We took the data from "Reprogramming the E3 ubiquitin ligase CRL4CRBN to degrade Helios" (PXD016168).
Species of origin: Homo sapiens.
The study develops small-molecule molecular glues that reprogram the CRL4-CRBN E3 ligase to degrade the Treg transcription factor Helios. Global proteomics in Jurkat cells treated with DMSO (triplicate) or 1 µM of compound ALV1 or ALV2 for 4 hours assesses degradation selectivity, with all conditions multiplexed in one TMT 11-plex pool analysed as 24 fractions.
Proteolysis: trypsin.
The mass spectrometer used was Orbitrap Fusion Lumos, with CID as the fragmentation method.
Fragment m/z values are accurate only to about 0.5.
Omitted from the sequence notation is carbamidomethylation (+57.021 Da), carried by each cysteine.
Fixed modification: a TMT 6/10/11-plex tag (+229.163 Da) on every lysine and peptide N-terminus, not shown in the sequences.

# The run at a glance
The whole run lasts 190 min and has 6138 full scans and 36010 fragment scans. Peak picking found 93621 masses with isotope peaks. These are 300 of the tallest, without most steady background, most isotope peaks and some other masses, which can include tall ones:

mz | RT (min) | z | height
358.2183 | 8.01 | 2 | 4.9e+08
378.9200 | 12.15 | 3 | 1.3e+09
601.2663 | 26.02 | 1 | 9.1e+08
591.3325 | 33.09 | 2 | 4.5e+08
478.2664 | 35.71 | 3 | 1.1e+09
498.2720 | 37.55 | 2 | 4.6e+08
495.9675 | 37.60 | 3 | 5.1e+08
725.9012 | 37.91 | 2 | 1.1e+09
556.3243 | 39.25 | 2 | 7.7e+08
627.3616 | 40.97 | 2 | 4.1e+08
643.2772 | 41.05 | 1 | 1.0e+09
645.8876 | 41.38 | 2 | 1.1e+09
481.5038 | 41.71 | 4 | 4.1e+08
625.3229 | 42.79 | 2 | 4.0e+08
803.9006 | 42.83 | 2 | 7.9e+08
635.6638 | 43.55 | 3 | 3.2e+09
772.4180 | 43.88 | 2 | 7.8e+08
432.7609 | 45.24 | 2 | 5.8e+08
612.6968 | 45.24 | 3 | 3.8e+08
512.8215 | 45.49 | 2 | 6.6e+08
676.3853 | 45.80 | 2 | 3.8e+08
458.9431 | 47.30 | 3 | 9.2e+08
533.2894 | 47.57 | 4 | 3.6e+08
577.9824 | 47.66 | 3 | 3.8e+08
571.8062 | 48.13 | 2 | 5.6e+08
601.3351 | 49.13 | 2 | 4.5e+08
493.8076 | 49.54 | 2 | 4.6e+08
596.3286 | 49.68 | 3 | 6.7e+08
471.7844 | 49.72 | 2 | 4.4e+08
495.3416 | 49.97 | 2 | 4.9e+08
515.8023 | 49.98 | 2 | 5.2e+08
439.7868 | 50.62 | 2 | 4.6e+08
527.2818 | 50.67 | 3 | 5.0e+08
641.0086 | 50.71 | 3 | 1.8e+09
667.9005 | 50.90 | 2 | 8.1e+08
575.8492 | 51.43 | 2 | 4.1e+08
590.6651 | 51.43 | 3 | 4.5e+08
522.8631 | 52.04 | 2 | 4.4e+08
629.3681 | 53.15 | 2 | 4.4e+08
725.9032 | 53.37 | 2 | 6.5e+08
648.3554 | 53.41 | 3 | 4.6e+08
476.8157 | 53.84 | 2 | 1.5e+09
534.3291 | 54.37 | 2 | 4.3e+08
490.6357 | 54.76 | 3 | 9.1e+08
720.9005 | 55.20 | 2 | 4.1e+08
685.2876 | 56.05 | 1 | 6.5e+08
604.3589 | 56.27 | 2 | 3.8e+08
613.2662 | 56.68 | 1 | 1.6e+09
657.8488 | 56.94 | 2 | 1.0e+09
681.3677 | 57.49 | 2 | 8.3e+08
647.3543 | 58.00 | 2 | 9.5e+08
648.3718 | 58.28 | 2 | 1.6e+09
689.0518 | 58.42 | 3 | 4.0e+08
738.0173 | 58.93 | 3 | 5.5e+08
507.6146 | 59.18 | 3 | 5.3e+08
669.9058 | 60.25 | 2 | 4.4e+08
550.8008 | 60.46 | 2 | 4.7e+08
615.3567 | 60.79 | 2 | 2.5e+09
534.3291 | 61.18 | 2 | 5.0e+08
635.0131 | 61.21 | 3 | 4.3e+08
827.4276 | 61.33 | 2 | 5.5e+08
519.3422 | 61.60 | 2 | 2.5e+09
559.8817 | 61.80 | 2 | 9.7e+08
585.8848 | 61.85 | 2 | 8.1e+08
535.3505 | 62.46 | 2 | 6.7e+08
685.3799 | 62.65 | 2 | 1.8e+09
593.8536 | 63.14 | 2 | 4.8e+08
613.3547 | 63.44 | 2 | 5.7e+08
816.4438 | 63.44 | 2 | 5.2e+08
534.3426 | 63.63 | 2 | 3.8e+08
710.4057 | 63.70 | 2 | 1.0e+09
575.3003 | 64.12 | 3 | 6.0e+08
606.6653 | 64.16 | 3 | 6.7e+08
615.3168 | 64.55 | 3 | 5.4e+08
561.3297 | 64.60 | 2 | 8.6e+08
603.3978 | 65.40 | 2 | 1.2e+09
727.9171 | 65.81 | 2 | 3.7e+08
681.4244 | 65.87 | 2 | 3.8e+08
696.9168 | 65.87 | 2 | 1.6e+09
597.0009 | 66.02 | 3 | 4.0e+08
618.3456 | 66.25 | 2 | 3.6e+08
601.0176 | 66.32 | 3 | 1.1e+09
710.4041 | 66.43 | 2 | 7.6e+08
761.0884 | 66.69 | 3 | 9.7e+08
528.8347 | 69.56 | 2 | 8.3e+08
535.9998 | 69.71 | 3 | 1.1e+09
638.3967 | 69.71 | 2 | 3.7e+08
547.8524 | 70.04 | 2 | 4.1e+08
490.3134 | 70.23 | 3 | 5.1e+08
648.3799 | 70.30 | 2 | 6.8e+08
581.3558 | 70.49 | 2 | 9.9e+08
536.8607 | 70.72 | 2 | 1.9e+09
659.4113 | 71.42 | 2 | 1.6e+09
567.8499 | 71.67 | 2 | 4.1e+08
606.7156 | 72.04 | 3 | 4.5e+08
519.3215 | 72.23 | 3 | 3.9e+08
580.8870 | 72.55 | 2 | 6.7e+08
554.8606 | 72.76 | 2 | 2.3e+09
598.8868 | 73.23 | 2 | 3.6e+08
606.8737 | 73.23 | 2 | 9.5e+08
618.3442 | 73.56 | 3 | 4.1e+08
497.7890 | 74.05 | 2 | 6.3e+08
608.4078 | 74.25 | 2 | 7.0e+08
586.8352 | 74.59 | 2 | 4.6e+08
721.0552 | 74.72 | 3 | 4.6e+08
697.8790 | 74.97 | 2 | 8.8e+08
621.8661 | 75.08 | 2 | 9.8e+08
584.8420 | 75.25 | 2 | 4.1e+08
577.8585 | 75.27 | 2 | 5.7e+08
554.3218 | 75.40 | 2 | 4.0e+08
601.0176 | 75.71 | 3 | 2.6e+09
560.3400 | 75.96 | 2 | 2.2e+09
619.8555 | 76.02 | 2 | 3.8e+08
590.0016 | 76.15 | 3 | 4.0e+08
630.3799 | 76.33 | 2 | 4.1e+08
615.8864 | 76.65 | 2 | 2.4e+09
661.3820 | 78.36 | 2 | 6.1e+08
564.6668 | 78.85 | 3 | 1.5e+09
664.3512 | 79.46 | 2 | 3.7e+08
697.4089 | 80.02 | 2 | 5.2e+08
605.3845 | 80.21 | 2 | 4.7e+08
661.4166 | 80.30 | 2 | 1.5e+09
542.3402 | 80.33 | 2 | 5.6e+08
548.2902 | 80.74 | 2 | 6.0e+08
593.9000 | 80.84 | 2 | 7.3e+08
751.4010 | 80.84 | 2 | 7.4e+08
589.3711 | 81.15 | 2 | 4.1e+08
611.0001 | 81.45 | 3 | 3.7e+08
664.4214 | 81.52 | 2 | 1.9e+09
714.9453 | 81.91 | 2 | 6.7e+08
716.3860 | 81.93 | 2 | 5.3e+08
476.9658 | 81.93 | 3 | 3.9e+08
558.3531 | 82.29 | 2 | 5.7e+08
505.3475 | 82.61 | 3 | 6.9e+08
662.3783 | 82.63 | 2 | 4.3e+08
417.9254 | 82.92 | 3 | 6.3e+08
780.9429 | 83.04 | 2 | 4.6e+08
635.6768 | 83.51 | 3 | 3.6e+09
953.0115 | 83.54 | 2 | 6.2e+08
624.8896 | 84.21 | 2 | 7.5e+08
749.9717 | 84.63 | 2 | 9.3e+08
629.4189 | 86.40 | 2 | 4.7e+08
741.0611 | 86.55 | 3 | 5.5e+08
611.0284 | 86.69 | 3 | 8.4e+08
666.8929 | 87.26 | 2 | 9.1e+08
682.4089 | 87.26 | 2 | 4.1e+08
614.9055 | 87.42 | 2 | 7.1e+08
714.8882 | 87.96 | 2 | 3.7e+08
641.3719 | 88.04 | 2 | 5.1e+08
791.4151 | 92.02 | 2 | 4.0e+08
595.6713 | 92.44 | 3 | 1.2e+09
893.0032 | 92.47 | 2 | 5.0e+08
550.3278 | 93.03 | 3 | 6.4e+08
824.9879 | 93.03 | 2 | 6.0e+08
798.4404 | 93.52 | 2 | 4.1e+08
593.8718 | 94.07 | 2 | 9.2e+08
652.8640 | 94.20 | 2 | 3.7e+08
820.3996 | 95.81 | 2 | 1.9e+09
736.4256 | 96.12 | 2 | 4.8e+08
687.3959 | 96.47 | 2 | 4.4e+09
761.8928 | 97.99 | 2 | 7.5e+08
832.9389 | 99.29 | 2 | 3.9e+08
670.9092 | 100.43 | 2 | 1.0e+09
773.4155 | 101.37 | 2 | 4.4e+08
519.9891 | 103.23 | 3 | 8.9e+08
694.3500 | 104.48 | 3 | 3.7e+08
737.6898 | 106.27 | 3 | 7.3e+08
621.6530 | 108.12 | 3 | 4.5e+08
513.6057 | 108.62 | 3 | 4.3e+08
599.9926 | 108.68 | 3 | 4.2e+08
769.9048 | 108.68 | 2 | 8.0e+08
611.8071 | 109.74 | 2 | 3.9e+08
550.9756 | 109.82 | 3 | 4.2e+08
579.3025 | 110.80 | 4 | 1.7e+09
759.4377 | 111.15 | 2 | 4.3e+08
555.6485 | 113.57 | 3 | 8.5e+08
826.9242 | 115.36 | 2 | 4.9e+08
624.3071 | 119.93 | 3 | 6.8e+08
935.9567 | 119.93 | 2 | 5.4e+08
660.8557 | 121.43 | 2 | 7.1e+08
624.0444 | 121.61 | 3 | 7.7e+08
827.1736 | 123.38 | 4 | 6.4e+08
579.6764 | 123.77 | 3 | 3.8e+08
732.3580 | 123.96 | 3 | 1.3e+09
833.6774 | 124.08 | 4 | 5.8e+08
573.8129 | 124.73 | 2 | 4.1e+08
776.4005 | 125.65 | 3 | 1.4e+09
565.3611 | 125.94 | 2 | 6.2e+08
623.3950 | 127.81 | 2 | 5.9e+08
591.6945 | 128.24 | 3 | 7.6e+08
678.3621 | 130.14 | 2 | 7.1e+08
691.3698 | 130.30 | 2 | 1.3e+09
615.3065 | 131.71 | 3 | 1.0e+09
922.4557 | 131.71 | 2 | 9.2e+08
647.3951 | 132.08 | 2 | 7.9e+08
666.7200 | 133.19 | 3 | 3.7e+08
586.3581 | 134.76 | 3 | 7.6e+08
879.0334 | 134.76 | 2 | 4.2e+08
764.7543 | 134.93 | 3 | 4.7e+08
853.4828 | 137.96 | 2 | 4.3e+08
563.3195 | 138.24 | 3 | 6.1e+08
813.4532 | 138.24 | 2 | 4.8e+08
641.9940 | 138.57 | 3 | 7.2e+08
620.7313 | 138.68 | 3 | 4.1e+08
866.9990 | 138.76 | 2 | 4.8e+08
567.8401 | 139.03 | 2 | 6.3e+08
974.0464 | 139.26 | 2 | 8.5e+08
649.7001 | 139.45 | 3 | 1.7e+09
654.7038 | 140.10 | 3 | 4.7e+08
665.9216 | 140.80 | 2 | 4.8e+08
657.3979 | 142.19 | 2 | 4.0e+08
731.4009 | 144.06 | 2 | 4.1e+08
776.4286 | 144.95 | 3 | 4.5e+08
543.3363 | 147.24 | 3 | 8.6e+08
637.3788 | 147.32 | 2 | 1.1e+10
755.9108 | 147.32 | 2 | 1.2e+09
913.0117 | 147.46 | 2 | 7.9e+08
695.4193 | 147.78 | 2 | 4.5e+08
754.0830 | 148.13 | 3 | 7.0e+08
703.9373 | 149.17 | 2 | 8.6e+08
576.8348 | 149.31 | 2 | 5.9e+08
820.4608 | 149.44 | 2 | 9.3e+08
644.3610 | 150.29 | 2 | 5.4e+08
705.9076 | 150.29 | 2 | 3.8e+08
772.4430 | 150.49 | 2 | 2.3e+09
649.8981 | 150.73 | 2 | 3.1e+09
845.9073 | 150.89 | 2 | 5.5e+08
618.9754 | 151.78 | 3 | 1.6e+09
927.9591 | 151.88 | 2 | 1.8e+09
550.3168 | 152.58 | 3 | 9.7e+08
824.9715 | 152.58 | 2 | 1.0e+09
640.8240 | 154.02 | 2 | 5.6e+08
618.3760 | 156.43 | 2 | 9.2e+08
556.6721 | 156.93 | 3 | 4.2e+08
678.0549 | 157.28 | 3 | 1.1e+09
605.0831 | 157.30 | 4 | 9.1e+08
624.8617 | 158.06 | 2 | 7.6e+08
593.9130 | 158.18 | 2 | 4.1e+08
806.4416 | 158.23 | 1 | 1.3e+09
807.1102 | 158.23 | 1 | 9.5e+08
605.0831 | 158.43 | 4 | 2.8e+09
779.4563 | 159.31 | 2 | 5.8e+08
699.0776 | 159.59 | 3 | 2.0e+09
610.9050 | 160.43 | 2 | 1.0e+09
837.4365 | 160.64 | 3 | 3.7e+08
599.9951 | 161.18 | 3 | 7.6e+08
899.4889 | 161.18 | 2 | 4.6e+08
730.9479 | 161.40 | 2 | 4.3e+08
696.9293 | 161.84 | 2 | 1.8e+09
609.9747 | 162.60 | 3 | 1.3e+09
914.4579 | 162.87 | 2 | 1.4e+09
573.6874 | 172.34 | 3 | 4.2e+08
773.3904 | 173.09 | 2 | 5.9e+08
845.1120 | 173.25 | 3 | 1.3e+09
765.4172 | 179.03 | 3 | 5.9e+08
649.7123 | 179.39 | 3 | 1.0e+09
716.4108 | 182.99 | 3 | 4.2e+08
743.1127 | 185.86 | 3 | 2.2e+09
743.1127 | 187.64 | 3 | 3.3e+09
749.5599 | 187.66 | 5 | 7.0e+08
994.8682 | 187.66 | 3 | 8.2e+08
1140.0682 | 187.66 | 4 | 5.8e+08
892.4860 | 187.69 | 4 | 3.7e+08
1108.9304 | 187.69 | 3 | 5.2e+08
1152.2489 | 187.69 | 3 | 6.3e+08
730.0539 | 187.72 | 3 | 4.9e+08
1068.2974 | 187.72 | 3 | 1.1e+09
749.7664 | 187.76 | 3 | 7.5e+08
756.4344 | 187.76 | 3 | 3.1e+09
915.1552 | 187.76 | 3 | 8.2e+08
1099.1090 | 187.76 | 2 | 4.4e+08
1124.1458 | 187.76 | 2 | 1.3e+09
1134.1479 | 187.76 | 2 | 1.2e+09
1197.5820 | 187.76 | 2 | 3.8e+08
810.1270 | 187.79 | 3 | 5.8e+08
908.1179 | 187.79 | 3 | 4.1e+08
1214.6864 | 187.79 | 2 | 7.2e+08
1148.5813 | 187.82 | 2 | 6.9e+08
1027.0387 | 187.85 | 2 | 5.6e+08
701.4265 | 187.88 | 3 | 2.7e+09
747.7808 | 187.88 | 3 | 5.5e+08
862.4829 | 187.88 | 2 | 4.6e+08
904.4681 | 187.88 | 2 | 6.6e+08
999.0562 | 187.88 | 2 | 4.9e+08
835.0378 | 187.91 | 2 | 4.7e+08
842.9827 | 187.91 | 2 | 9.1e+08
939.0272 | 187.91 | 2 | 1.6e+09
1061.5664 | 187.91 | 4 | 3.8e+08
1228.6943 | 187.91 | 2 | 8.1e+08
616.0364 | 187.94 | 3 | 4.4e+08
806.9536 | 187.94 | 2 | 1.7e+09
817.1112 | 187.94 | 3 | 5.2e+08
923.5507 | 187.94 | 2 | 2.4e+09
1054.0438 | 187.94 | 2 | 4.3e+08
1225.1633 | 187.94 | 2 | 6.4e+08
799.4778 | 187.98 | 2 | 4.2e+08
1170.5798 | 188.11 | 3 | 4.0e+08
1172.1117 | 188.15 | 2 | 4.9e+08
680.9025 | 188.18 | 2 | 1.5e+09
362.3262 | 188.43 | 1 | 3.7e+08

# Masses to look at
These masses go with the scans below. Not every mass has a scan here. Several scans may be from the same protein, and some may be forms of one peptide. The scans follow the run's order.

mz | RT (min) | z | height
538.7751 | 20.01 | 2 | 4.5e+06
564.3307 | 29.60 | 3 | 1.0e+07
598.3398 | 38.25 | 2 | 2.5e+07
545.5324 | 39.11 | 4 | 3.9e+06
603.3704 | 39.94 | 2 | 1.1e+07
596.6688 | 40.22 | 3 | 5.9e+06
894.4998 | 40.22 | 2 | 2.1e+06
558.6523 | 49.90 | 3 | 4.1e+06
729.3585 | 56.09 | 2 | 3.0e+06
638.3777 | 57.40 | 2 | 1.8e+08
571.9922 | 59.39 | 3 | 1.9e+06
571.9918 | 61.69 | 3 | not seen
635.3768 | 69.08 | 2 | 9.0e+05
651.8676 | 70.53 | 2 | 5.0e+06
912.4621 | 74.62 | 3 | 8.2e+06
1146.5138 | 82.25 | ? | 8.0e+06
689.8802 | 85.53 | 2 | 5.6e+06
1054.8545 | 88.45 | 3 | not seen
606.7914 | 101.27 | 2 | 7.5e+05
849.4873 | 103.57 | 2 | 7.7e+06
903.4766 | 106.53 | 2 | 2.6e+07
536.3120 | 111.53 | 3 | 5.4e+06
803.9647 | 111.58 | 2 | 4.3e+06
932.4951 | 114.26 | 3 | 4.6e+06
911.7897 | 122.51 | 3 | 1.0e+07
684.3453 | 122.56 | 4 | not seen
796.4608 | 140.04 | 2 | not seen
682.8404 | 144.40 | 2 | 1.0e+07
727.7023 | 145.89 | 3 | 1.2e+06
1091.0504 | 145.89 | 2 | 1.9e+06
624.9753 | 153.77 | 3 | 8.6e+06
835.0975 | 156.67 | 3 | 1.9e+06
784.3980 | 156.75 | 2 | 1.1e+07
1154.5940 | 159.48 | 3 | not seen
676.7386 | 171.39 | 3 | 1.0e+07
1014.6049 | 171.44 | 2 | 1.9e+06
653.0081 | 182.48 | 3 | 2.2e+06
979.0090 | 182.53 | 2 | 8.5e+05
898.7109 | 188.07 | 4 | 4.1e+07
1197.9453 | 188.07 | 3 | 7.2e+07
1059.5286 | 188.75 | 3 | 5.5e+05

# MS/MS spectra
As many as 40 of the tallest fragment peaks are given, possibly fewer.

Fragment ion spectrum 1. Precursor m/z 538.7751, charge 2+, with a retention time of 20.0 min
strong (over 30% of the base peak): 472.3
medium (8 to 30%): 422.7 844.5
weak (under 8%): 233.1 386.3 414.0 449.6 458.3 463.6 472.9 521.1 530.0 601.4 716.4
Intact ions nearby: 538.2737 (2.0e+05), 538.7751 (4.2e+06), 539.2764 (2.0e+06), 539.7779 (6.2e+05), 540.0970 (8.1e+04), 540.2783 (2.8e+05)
Suggested sequence: GVTNDQVD
Posterior probability: 0.99
Identified fragments:
mz,ion
233.1,y(2)
386.3,b(2)
458.3,y(4)-H2O
530.0,parent-H2O++
601.4,b(4)
716.4,b(5)
844.5,b(6)

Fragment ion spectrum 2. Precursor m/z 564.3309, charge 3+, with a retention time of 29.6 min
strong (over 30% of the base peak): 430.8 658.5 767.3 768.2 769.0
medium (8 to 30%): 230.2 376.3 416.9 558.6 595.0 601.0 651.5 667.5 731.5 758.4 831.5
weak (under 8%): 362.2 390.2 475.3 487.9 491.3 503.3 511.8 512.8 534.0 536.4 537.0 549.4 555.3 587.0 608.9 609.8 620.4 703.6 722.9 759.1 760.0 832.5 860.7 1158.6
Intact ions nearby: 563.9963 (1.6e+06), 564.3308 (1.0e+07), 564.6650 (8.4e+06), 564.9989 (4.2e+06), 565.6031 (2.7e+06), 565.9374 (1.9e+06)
Suggested sequence: CIKPNEDK
Posterior probability: 0.99
Identified fragments:
mz,ion
362.2,a(1)
376.3,y(1)
390.2,b(1)
430.8,b(3)++
475.3,a(2)
491.3,y(2)
503.3,b(2)
536.4,b(5)++
558.6,parent-H2O+++
595.0,y(6)++
601.0,b(6)++
620.4,y(3)
651.5,y(7)++
658.5,b(7)++
831.5,y(5)
832.5,y(5) M+1
860.7,b(3)

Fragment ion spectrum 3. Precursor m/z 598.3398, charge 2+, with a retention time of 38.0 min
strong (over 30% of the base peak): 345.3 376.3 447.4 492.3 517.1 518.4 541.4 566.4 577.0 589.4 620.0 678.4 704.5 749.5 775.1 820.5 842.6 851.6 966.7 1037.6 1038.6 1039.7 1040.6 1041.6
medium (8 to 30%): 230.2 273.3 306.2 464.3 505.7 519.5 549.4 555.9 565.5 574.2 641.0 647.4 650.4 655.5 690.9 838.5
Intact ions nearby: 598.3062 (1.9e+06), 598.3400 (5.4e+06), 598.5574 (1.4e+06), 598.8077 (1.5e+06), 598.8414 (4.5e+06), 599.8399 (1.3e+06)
Suggested sequence: DFGEAAK
Posterior probability: 0.99
Identified fragments:
mz,ion
345.3,b(1)
376.3,y(1)
447.4,y(2)
464.3,a(2)
492.3,b(2)
518.4,y(3)
519.5,y(3) M+1
549.4,b(3)
589.4,parent-H2O++
647.4,y(4)
650.4,a(4)
678.4,b(4)
704.5,y(5)
749.5,b(5)
820.5,b(6)
851.6,y(6)

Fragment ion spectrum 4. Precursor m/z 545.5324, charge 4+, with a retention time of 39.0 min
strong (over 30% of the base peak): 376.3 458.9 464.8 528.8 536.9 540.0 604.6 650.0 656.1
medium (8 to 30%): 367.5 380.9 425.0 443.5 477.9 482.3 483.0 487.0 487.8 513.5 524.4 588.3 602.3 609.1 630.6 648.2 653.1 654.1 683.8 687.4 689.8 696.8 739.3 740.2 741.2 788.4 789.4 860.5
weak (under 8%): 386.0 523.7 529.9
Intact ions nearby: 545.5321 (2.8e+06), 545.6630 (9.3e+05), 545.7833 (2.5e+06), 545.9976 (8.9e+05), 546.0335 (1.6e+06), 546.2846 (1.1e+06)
Suggested sequence: GVESQGM[Oxidation]LLCASIEGINR
Posterior probability: 0.90
Identified fragments:
mz,ion
588.3,y(5)
602.3,b(4)
696.8,y(12)++ or b(11)++
788.4,y(7)

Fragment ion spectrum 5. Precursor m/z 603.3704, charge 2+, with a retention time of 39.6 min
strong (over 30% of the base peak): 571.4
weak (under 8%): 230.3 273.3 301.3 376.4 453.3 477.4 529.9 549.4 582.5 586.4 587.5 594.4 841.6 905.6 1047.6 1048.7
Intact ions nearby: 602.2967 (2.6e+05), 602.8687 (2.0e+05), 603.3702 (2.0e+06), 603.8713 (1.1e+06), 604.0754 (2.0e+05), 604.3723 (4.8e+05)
Suggested sequence: APALM[Oxidation]TK
Posterior probability: 0.90
Identified fragments:
mz,ion
273.3,a(1)
301.3,b(1)
376.4,y(1)
453.3,y(6)++
477.4,y(2)
582.5,b(4)
594.4,parent-H2O++
905.6,y(6)

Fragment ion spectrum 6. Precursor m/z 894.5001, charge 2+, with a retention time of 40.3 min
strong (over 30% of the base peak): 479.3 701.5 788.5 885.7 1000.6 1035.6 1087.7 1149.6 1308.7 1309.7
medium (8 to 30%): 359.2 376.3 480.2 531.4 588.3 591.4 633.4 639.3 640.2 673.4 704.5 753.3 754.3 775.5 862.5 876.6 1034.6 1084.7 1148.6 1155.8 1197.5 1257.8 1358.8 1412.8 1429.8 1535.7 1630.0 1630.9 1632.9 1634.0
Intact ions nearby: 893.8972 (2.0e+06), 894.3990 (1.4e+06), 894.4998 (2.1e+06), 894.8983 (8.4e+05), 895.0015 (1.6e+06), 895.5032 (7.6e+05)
Suggested sequence: EATGLSPQAAQEK
Posterior probability: 0.99
Identified fragments:
mz,ion
359.2,b(1)
376.3,y(1)
531.4,b(3)
588.3,b(4)
633.4,y(3)
701.5,b(5)
704.5,y(4)
775.5,y(5)
788.5,b(6)
885.7,parent-H2O++
1000.6,y(7)
1084.7,b(9)
1087.7,y(8)
1155.8,b(10)
1257.8,y(10)
1358.8,y(11)
1412.8,b(12)
1429.8,y(12)

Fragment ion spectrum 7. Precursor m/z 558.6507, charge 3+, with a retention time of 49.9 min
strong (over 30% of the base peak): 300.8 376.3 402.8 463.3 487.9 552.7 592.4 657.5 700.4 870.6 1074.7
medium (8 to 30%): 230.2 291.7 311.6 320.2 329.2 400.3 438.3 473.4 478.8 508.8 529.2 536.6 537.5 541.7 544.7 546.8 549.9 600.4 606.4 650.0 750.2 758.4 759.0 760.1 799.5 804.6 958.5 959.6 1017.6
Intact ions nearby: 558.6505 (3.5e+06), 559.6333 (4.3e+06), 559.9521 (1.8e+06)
Suggested sequence: GLQGDVAFGHSK
Posterior probability: 0.99
Identified fragments:
mz,ion
300.8,y(3)++
329.2,y(4)++
376.3,y(1)
400.3,b(2) or b(6)++
402.8,y(5)++
438.3,y(6)++
463.3,y(2)
478.8,y(7)-H2O++
487.9,y(7)++
552.7,parent-H2O+++
600.4,y(3)
606.4,b(10)++
650.0,b(11)++
657.5,y(4)
700.4,b(5)
799.5,b(6)
804.6,y(5)
870.6,b(7)
1017.6,b(8)
1074.7,b(9)

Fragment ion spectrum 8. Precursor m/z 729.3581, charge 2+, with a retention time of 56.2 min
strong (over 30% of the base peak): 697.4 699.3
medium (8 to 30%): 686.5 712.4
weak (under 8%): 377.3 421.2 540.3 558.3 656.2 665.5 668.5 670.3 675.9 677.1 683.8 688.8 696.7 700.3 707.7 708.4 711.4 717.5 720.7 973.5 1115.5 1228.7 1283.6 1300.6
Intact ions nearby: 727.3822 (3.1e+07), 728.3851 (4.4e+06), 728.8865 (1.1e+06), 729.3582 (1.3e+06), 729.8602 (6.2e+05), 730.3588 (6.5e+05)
Suggested sequence: LNNCLEM[Oxidation]YR
Posterior probability: 0.90
Identified fragments:
mz,ion
720.7,parent-H2O++
973.5,b(6)
1283.6,b(8)

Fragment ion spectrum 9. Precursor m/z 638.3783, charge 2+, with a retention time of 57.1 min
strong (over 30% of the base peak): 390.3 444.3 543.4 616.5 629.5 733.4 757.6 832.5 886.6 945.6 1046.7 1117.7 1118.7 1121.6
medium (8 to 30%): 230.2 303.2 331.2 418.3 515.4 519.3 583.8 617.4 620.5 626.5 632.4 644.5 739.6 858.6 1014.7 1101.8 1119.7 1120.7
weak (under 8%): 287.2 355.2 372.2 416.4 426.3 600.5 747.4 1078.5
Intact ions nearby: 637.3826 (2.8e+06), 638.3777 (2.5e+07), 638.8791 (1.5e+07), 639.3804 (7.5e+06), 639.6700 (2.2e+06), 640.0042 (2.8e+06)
Suggested sequence: TLVTLEQSR
Posterior probability: 0.99
Identified fragments:
mz,ion
303.2,a(1)
331.2,b(1)
372.2,y(3)-H2O
390.3,y(3)
416.4,a(2)
426.3,b(2)-H2O
444.3,b(2)
515.4,a(3)
519.3,y(4)
543.4,b(3)
626.5,b(4)-H2O
629.5,parent-H2O++
632.4,y(5)
644.5,b(4)
733.4,y(6)
739.6,b(5)-H2O
757.6,b(5)
832.5,y(7)
858.6,a(6)
886.6,b(6)
945.6,y(8)
1014.7,b(7)
1101.8,b(8)

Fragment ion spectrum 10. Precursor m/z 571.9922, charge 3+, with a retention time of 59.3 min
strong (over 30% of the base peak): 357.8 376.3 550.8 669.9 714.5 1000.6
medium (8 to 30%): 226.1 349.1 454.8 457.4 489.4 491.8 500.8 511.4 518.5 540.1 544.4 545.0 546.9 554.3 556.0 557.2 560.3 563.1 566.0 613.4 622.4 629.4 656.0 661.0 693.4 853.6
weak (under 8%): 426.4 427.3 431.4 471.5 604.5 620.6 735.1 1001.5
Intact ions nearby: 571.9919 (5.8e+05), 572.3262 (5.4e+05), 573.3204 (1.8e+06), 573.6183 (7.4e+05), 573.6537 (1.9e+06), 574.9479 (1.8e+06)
Suggested sequence: NIPPSDM[Oxidation]PQIK
Posterior probability: 0.99
Identified fragments:
mz,ion
357.8,y(4)++
376.3,y(1)
431.4,y(5)++
457.4,b(2)
471.5,y(2)-H2O
489.4,y(2)
491.8,b(7)-H2O++
500.8,b(7)++
554.3,b(3)
566.0,parent-H2O+++
604.5,b(9)-H2O++
613.4,b(9)++
620.6,y(9)-H2O++
629.4,y(9)++
661.0,b(10)-H2O++
669.9,b(10)++
714.5,y(4)
853.6,b(6)
1000.6,b(7)
1001.5,b(7) M+1

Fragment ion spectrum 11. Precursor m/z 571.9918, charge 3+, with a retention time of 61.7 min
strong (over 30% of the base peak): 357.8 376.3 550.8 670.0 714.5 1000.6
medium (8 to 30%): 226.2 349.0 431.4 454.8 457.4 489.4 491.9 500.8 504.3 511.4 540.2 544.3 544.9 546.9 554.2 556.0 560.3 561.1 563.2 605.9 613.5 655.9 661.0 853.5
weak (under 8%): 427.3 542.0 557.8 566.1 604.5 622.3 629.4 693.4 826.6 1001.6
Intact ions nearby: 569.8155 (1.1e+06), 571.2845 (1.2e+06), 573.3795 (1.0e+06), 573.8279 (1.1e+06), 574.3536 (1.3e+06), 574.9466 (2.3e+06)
The same precursor as scan 10, but 2 min later. The peaks in common include that scan's b(9)++, b(10)++, y(1), y(2), y(4), y(4)++, y(5)++ and y(9)++.
Suggested sequence: NIPPSDM[Oxidation]PQIK
Posterior probability: 0.99
Identified fragments:
mz,ion
357.8,y(4)++
376.3,y(1)
427.3,b(6)++
431.4,y(5)++
457.4,b(2)
489.4,y(2)
491.9,b(7)-H2O++
500.8,b(7)++
566.1,parent-H2O+++
604.5,b(9)-H2O++
613.5,b(9)++
629.4,y(9)++
661.0,b(10)-H2O++
670.0,b(10)++
714.5,y(4)
853.5,b(6)
1000.6,b(7)
1001.6,b(7) M+1

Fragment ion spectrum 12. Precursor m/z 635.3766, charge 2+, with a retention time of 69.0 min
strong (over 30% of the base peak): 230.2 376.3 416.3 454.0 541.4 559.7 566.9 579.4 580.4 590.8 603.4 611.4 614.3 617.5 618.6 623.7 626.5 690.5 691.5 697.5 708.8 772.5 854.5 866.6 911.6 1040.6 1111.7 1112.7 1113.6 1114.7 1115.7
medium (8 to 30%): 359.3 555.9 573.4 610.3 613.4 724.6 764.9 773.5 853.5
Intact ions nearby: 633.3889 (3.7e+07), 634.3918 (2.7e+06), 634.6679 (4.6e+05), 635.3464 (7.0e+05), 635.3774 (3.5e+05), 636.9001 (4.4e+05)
Suggested sequence: ETLSSFK
Posterior probability: 0.90
Identified fragments:
mz,ion
359.3,b(1)
376.3,y(1)
573.4,b(3)
610.3,y(3)
626.5,parent-H2O++
697.5,y(4)
911.6,y(6)

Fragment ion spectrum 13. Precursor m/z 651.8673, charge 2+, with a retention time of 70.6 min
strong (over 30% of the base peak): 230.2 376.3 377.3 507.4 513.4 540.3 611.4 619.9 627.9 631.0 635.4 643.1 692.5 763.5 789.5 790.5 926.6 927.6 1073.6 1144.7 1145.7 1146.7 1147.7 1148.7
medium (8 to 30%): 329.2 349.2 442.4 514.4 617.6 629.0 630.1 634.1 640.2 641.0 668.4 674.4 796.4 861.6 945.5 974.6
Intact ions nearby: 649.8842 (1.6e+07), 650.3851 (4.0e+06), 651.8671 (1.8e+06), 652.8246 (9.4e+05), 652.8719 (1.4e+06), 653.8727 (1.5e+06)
Suggested sequence: FYAGQMK
Posterior probability: 0.99
Identified fragments:
mz,ion
349.2,a(1)
376.3,y(1)
377.3,b(1)
507.4,y(2)
540.3,b(2)
611.4,b(3)
617.6,y(3)-H2O
635.4,y(3)
643.1,parent-H2O++
668.4,b(4)
674.4,y(4)-H2O
692.5,y(4)
763.5,y(5)
796.4,b(5)
926.6,y(6)

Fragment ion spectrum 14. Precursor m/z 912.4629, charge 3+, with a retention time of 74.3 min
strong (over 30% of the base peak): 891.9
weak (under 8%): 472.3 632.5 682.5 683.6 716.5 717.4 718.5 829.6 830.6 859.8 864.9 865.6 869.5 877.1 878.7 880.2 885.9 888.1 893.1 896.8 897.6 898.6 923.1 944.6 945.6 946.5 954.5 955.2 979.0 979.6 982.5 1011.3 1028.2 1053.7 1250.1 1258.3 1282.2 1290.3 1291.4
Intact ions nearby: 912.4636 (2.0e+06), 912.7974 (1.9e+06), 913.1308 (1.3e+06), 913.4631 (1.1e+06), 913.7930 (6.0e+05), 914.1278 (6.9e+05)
Suggested sequence: LEEDIN[Deamidated]SSM[Oxidation]TNSTAASRPPVTLR
Posterior probability: 0.35
Next best: LEEDINSSM[Oxidation]TN[Deamidated]STAASRPPVTLR - 0.05
Too few site-determining ions to place the modification firmly.
Identified fragments, taking the likeliest candidate:
mz,ion
682.5,y(6)
716.5,b(4)
944.6,b(6)
945.6,b(6) M+1
979.6,y(9)-NH3

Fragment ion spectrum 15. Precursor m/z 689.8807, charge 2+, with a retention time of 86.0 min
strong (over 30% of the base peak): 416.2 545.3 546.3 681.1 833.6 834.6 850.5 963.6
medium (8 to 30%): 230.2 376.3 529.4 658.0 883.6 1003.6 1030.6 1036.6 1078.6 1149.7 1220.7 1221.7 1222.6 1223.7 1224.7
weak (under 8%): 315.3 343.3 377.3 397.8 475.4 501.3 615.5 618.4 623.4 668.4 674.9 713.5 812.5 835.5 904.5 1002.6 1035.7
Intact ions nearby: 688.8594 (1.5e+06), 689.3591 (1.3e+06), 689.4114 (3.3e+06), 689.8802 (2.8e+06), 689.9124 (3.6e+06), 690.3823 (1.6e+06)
Suggested sequence: ADIPSVAFSSR
Posterior probability: 0.99
Identified fragments:
mz,ion
416.2,b(2)
501.3,a(3)
529.4,b(3)
681.1,parent-H2O++
713.5,b(5)
812.5,b(6)
850.5,y(8)
883.6,b(7)
963.6,y(9)
1002.6,a(8)
1030.6,b(8)
1078.6,y(10)

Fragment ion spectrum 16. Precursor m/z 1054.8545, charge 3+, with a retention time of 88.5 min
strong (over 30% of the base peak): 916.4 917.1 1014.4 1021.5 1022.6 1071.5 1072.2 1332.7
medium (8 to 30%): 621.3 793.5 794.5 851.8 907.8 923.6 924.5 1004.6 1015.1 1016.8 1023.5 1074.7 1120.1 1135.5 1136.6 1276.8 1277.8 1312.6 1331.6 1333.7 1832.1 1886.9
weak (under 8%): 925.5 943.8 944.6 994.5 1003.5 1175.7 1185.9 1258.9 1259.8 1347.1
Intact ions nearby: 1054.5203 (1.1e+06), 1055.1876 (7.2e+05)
Suggested sequence: no confident match

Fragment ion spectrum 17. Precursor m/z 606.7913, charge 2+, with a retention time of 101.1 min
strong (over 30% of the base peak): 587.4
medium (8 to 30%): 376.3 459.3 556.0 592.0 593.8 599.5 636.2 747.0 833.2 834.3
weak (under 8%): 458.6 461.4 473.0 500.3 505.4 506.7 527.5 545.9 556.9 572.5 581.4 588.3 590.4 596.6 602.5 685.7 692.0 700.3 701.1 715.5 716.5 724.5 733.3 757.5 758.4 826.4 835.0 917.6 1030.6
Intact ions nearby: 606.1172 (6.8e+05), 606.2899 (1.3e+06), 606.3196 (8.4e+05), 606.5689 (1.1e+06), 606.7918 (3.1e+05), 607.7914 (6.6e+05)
Suggested sequence: unassigned

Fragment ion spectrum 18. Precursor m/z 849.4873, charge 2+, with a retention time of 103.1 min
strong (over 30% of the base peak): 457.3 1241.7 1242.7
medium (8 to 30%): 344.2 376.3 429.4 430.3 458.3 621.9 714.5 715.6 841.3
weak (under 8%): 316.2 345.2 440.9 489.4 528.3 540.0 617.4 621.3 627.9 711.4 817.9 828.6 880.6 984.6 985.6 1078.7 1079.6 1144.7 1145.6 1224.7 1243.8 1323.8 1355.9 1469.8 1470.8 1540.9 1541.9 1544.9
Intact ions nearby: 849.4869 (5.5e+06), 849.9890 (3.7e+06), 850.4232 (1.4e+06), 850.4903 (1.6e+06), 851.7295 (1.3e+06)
Compared with scan 11, the neutral mass is about 15.99 Da lighter. The peaks in common include that scan's b(2), y(1), y(2) and y(4). Moved by the same mass, divided by the ion's charge: scan 11's b(7) to 984.6, y(9)++ to 621.3.
Suggested sequence: NIPPSDMPQIK
Posterior probability: 0.99
Identified fragments:
mz,ion
316.2,a(1)
344.2,b(1)
376.3,y(1)
429.4,a(2)
457.3,b(2)
458.3,b(2) M+1
489.4,y(2)
617.4,y(3)
621.3,y(9)++
714.5,y(4)
828.6,y(5)-NH3
841.3,parent-NH3++
984.6,b(7)
1144.7,y(8)
1224.7,y(9)-NH3
1241.7,y(9)

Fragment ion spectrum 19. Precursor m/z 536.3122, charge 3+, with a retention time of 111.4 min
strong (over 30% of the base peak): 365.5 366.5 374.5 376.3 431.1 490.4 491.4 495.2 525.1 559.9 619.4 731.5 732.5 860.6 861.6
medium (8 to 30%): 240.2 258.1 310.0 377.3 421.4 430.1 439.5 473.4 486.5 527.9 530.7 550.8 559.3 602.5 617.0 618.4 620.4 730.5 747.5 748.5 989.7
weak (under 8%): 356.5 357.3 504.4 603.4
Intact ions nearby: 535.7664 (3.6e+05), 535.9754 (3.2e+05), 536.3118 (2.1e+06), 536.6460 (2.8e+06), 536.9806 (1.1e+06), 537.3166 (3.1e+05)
Suggested sequence: IFQLEQENK
Posterior probability: 0.99
Identified fragments:
mz,ion
357.3,b(4)-H2O++
374.5,y(4)++
376.3,y(1)
377.3,y(1) M+1
431.1,b(5)++
473.4,y(2)-NH3 or b(2)-NH3
490.4,y(2) or b(2)
495.2,y(6)++ or b(6)++
530.7,parent-H2O+++
559.3,y(7)++ or b(7)++
602.5,y(3)-NH3
603.4,y(3)-NH3 M+1
618.4,b(3)
619.4,y(3)
620.4,y(3) M+1
730.5,y(4)-NH3
731.5,b(4)
747.5,y(4)
860.6,b(5)
989.7,y(6)

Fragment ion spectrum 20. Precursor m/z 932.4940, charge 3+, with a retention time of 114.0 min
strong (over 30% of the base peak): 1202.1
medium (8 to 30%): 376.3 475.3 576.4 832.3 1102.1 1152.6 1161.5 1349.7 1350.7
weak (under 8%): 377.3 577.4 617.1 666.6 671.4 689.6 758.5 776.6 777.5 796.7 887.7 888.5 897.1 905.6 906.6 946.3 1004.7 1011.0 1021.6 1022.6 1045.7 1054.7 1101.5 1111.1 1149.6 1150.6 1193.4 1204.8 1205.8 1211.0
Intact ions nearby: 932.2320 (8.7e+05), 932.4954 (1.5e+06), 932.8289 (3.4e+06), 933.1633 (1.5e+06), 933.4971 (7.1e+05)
Suggested sequence: SSGASSESVQTVNQAEVESLTVK
Posterior probability: 0.99
Identified fragments:
mz,ion
376.3,y(1)
377.3,y(1) M+1
475.3,y(2)
576.4,y(3)
577.4,y(3) M+1
689.6,y(4)
758.5,y(5)-H2O
776.6,y(5)
777.5,y(5) M+1
796.7,b(14)++
832.3,b(15)++
905.6,y(6)
906.6,y(6) M+1
1004.7,y(7)
1021.6,b(9)
1022.6,b(9) M+1
1149.6,b(10)
1150.6,b(10) M+1
1161.5,b(21)++
1204.8,y(9)
1205.8,y(9) M+1
1349.7,b(12)
1350.7,b(12) M+1

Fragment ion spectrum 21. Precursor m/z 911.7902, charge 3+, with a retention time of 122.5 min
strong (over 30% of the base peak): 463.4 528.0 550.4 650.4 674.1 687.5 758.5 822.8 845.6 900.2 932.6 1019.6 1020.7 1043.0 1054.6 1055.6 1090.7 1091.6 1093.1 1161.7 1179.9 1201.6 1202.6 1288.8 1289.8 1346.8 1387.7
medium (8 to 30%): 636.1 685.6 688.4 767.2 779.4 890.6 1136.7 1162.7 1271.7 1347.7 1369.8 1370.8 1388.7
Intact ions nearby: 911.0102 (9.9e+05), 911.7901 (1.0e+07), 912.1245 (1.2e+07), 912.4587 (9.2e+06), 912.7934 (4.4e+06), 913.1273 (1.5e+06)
Suggested sequence: FSADEQFFSVGQAASSSAHSSK
Posterior probability: 0.99
Identified fragments:
mz,ion
463.4,y(2)
550.4,y(3)
650.4,b(4)
674.1,y(12)++
687.5,y(4)
688.4,y(4) M+1
758.5,y(5)
767.2,y(14)++
779.4,b(5)
822.8,b(13)++
845.6,y(6)
932.6,y(7)
1019.6,y(8)
1020.7,y(8) M+1
1043.0,y(18)++
1054.6,b(7)
1055.6,b(7) M+1
1090.7,y(9)
1091.6,y(9) M+1
1161.7,y(10)
1162.7,y(10) M+1
1179.9,b(21)++
1201.6,b(8)
1271.7,b(9)-NH3 or y(11)-H2O
1288.8,b(9)
1346.8,y(12)
1347.7,y(12) M+1
1369.8,b(10)-H2O
1387.7,b(10)
1388.7,b(10) M+1

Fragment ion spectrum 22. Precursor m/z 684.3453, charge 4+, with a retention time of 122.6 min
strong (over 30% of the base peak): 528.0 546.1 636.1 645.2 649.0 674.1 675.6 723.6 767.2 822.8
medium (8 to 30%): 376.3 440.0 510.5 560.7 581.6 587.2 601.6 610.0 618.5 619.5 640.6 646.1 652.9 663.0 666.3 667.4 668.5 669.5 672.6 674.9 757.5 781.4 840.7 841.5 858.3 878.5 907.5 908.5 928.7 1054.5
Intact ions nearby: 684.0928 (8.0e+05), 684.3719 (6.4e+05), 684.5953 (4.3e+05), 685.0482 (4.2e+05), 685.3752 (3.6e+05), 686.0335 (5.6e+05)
Suggested sequence: FSADEQFFSVGQAASSSAHSSK picked at isotope +1
Posterior probability: 0.98
Identified fragments:
mz,ion
376.3,y(1)
510.5,y(8)++
546.1,y(9)++
581.6,y(10)++
610.0,y(16)+++
645.2,y(11)++
674.1,y(12)++
723.6,y(13)++
767.2,y(14)++
822.8,b(13)++
840.7,y(15)++
858.3,b(14)++
907.5,b(6)
1054.5,b(7)

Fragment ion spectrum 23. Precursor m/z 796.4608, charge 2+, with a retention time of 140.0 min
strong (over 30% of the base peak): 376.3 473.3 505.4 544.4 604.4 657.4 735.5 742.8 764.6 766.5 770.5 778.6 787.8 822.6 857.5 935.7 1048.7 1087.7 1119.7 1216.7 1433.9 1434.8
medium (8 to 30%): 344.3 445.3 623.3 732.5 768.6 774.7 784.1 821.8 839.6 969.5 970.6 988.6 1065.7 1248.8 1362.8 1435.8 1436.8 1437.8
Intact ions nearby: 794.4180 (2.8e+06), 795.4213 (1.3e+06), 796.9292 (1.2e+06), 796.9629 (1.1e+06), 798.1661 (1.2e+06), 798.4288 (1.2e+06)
Suggested sequence: NEALLSMVEK
Posterior probability: 0.99
Identified fragments:
mz,ion
344.3,b(1)
376.3,y(1)
445.3,a(2)
473.3,b(2)
505.4,y(2)
544.4,b(3)
604.4,y(3)
657.4,b(4)
735.5,y(4)
770.5,b(5)
787.8,parent-H2O++
822.6,y(5)
839.6,b(6)-H2O
857.5,b(6)
935.7,y(6)
970.6,b(7)-H2O
988.6,b(7)
1048.7,y(7)
1087.7,b(8)
1119.7,y(8)
1216.7,b(9)
1248.8,y(9)

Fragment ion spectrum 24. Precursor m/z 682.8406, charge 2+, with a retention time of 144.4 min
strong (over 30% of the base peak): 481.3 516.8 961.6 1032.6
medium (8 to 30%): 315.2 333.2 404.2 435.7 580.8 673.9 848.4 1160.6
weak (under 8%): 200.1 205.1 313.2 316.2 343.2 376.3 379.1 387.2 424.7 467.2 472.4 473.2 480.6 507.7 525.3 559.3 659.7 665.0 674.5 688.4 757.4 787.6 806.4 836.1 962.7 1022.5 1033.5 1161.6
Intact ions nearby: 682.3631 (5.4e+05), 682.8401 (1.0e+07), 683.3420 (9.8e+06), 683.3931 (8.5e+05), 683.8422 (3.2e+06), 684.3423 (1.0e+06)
Suggested sequence: ISEECIAQW
Posterior probability: 0.99
Identified fragments:
mz,ion
205.1,y(1)
315.2,y(2)-H2O or a(1)
333.2,y(2)
343.2,b(1)
387.2,y(3)-NH3
404.2,y(3)
559.3,b(3)
673.9,parent-H2O++
688.4,b(4)
848.4,b(5)
961.6,b(6)
962.7,b(6) M+1
1022.5,y(8)
1032.6,b(7)
1033.5,b(7) M+1
1160.6,b(8)
1161.6,b(8) M+1

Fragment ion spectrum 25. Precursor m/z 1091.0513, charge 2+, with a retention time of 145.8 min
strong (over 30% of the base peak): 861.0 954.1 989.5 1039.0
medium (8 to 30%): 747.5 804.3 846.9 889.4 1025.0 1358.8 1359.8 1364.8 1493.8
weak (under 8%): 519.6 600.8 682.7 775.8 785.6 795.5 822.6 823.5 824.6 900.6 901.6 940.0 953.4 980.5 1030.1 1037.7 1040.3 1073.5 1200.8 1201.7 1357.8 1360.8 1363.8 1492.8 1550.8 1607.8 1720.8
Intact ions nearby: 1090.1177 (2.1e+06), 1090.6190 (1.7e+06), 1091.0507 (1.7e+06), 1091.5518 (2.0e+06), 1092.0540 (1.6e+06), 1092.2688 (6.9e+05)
Suggested sequence: ILTVEDHYYEGGIGEAVS
Posterior probability: 0.99
Identified fragments:
mz,ion
785.6,b(5)
804.3,b(12)++ or y(15)-H2O++
889.4,b(14)++
900.6,b(6)
1037.7,b(7)
1039.0,b(17)++
1200.8,b(8)
1363.8,b(9)
1492.8,b(10)

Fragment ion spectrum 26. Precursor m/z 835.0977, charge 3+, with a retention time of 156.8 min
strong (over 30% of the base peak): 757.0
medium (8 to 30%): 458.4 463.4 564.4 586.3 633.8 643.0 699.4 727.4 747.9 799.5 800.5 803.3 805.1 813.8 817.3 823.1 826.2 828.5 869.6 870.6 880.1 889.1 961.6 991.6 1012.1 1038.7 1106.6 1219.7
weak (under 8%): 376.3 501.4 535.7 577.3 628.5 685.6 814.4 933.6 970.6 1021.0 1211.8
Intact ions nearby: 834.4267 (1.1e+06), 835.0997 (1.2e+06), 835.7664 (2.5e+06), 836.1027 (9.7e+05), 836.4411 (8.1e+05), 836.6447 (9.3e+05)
Suggested sequence: GVDAETMHTLLDYTYTSK
Posterior probability: 0.99
Identified fragments:
mz,ion
376.3,y(1)
463.4,y(2)
501.4,b(3)
535.7,b(8)++
564.4,y(3)
577.3,b(9)-H2O++
586.3,b(9)++
633.8,b(10)-H2O++
643.0,b(10)++
699.4,b(11)++
727.4,y(4)
747.9,b(12)-H2O++
757.0,b(12)++
828.5,y(5)
880.1,b(14)-H2O++
889.1,b(14)++
933.6,b(7)
961.6,b(15)-H2O++
970.6,b(15)++
991.6,y(6)
1012.1,b(16)-H2O++
1021.0,b(16)++
1106.6,y(7)
1219.7,y(8)

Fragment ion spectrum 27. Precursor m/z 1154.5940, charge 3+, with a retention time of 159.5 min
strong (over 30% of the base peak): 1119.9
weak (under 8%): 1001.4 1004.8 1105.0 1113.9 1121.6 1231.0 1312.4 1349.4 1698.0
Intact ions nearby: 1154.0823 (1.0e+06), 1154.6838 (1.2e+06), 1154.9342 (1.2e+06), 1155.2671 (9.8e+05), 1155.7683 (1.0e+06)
Suggested sequence: not identified

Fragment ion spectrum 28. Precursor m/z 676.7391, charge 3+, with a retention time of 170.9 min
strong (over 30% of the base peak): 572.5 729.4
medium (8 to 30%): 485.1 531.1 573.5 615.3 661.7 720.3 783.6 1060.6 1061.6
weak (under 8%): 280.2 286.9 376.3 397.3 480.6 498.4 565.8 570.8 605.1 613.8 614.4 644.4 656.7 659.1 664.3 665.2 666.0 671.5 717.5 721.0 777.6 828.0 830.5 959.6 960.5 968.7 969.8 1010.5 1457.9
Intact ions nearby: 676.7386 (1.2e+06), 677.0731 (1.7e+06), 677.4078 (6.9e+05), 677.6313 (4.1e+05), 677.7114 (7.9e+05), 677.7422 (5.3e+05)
Suggested sequence: STGLELETPSLVPVK
Posterior probability: 0.99
Identified fragments:
mz,ion
286.9,y(3)++
376.3,y(1)
485.1,y(7)++
531.1,b(8)++
572.5,y(3)
573.5,y(3) M+1
613.8,b(10)-H2O++
656.7,y(10)++
671.5,y(4)
717.5,b(5)
721.0,y(11)++
729.4,b(12)++
830.5,b(6)
959.6,b(7)
968.7,y(7)
1060.6,b(8)

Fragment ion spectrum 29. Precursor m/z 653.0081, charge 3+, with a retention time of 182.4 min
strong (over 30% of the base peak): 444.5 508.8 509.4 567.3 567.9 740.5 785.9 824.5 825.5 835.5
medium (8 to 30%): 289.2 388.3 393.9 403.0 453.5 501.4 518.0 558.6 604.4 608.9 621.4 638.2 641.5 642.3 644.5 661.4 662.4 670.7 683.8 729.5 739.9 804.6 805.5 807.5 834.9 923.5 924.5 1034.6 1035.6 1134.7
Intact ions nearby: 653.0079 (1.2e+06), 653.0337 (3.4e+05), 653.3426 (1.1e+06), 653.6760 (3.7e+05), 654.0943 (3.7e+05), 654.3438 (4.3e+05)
Suggested sequence: GGIM[Oxidation]SLTEVYCLVNR
Posterior probability: 0.99
Identified fragments:
mz,ion
289.2,y(2)
388.3,y(3)
444.5,b(7)-H2O++
453.5,b(7)++
501.4,y(4)
508.8,b(8)-H2O++
518.0,b(8)++ or y(8)-H2O++
567.3,b(9)++
604.4,b(4)
661.4,y(5)
804.6,b(6)
807.5,y(13)++ or y(6)-NH3
824.5,y(6)
834.9,b(13)++
923.5,y(7)
1034.6,b(8)

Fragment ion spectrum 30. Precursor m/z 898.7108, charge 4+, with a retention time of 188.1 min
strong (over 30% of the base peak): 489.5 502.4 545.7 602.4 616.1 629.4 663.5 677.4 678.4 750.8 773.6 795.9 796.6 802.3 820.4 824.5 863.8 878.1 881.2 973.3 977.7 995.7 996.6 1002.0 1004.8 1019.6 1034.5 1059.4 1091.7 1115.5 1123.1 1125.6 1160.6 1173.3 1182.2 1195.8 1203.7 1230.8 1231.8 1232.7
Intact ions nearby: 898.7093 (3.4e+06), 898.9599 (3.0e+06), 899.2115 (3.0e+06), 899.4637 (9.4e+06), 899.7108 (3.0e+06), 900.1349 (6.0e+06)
Suggested sequence: AISCMGQIICNLGDNLGSDLPNTLQIFLER
Posterior probability: 0.90
Identified fragments:
mz,ion
677.4,y(5)
973.3,y(17)++
995.7,b(16)++
1002.0,y(18)++
1019.6,y(8)
1203.7,b(9)
1230.8,y(10)

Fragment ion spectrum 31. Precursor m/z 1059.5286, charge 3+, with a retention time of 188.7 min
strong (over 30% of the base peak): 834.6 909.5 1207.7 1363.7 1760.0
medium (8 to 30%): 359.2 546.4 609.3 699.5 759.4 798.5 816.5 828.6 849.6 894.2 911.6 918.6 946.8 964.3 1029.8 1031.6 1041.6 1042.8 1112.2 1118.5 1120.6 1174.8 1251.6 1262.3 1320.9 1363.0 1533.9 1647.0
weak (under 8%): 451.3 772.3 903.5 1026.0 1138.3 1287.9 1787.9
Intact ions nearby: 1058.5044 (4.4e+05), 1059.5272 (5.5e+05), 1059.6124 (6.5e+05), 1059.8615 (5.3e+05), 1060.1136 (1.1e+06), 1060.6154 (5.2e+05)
Suggested sequence: no reliable match

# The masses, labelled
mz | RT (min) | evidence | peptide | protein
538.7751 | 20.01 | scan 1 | GVTNDQVD | RCL1
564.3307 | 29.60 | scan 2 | CIKPNEDK | MYO1G
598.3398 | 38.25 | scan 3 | DFGEAAK | PPP1R10 (or a close relative)
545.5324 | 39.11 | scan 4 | GVESQGM[Oxidation]LLCASIEGINR | YARS1
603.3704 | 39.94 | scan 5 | APALM[Oxidation]TK | DHRS4 (or a close relative)
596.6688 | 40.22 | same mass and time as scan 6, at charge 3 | EATGLSPQAAQEK | ZKSCAN1
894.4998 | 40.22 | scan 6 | EATGLSPQAAQEK | ZKSCAN1
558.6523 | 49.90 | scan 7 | GLQGDVAFGHSK | MYO1G
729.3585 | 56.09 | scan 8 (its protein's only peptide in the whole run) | LNNCLEM[Oxidation]YR | KLHL42 (rests on one peptide)
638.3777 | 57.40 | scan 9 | TLVTLEQSR | MYO1G
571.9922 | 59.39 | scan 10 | NIPPSDM[Oxidation]PQIK | MYO1G
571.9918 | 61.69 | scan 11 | NIPPSDM[Oxidation]PQIK | MYO1G
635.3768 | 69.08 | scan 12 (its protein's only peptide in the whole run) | ETLSSFK | PCNX3 (rests on one peptide)
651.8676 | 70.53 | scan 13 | FYAGQMK | CARD8
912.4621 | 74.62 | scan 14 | LEEDIN[Deamidated]SSM[Oxidation]TNSTAASRPPVTLR (only a guess) | PCBP1, if the peptide is right
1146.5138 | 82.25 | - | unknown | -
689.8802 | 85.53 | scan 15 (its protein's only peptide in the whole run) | ADIPSVAFSSR | DCAF4 (rests on one peptide)
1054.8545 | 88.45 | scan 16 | unknown | -
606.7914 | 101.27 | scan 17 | unknown | -
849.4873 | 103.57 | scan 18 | NIPPSDMPQIK | MYO1G
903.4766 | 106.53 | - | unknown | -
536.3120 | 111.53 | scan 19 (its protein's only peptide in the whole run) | IFQLEQENK | FGFR1OP2 (rests on one peptide)
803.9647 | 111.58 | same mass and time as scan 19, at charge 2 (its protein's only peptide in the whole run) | IFQLEQENK | FGFR1OP2 (rests on one peptide)
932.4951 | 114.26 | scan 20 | SSGASSESVQTVNQAEVESLTVK | OXR1 (or a close relative)
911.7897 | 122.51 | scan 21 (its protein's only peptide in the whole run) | FSADEQFFSVGQAASSSAHSSK | PHKA2 (rests on one peptide)
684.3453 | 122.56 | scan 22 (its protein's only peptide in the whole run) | FSADEQFFSVGQAASSSAHSSK picked at isotope +1 | PHKA2 (rests on one peptide)
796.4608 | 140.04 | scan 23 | NEALLSMVEK | CARD8
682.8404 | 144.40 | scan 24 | ISEECIAQW | YARS1
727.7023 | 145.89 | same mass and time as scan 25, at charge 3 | ILTVEDHYYEGGIGEAVS | TKT
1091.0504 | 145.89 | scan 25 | ILTVEDHYYEGGIGEAVS | TKT
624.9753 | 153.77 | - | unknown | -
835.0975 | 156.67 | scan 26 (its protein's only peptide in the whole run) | GVDAETMHTLLDYTYTSK | KLHL6 (rests on one peptide)
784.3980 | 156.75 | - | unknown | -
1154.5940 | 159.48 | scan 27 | unknown | -
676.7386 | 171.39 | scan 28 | STGLELETPSLVPVK | PPP1R10
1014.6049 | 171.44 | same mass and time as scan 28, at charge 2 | STGLELETPSLVPVK | PPP1R10
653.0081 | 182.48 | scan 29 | GGIM[Oxidation]SLTEVYCLVNR | VPS36
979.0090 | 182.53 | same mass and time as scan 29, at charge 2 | GGIM[Oxidation]SLTEVYCLVNR | VPS36
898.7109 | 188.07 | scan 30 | AISCMGQIICNLGDNLGSDLPNTLQIFLER | CAND1
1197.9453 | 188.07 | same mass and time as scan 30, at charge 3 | AISCMGQIICNLGDNLGSDLPNTLQIFLER | CAND1
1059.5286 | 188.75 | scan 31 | unknown | -

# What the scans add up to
- Scans 2, 7, 9, 10, 11 and 18: 4 peptides of Unconventional myosin-Ig (MYO1G, B0I1T2). These scans cover residues 601-608, 679-690, 698-706 and 803-813 of its 1018 residues.
- Scans 3 and 28: 2 peptides of Serine/threonine-protein phosphatase 1 regulatory subunit 10 (PPP1R10, Q96QC0). These scans cover residues 210-224 and 428-434 of its 940 residues. 1 of the peptides could also come from a close relative.
- Scans 4 and 24: 2 peptides of Tyrosine--tRNA ligase, cytoplasmic (YARS1, P54577). These scans cover residues 433-450 and 497-505 of its 528 residues.
- Scans 13 and 23: 2 peptides of Caspase recruitment domain-containing protein 8 (CARD8, Q9Y2G2). These scans cover residues 405-411 and 499-508 of its 537 residues.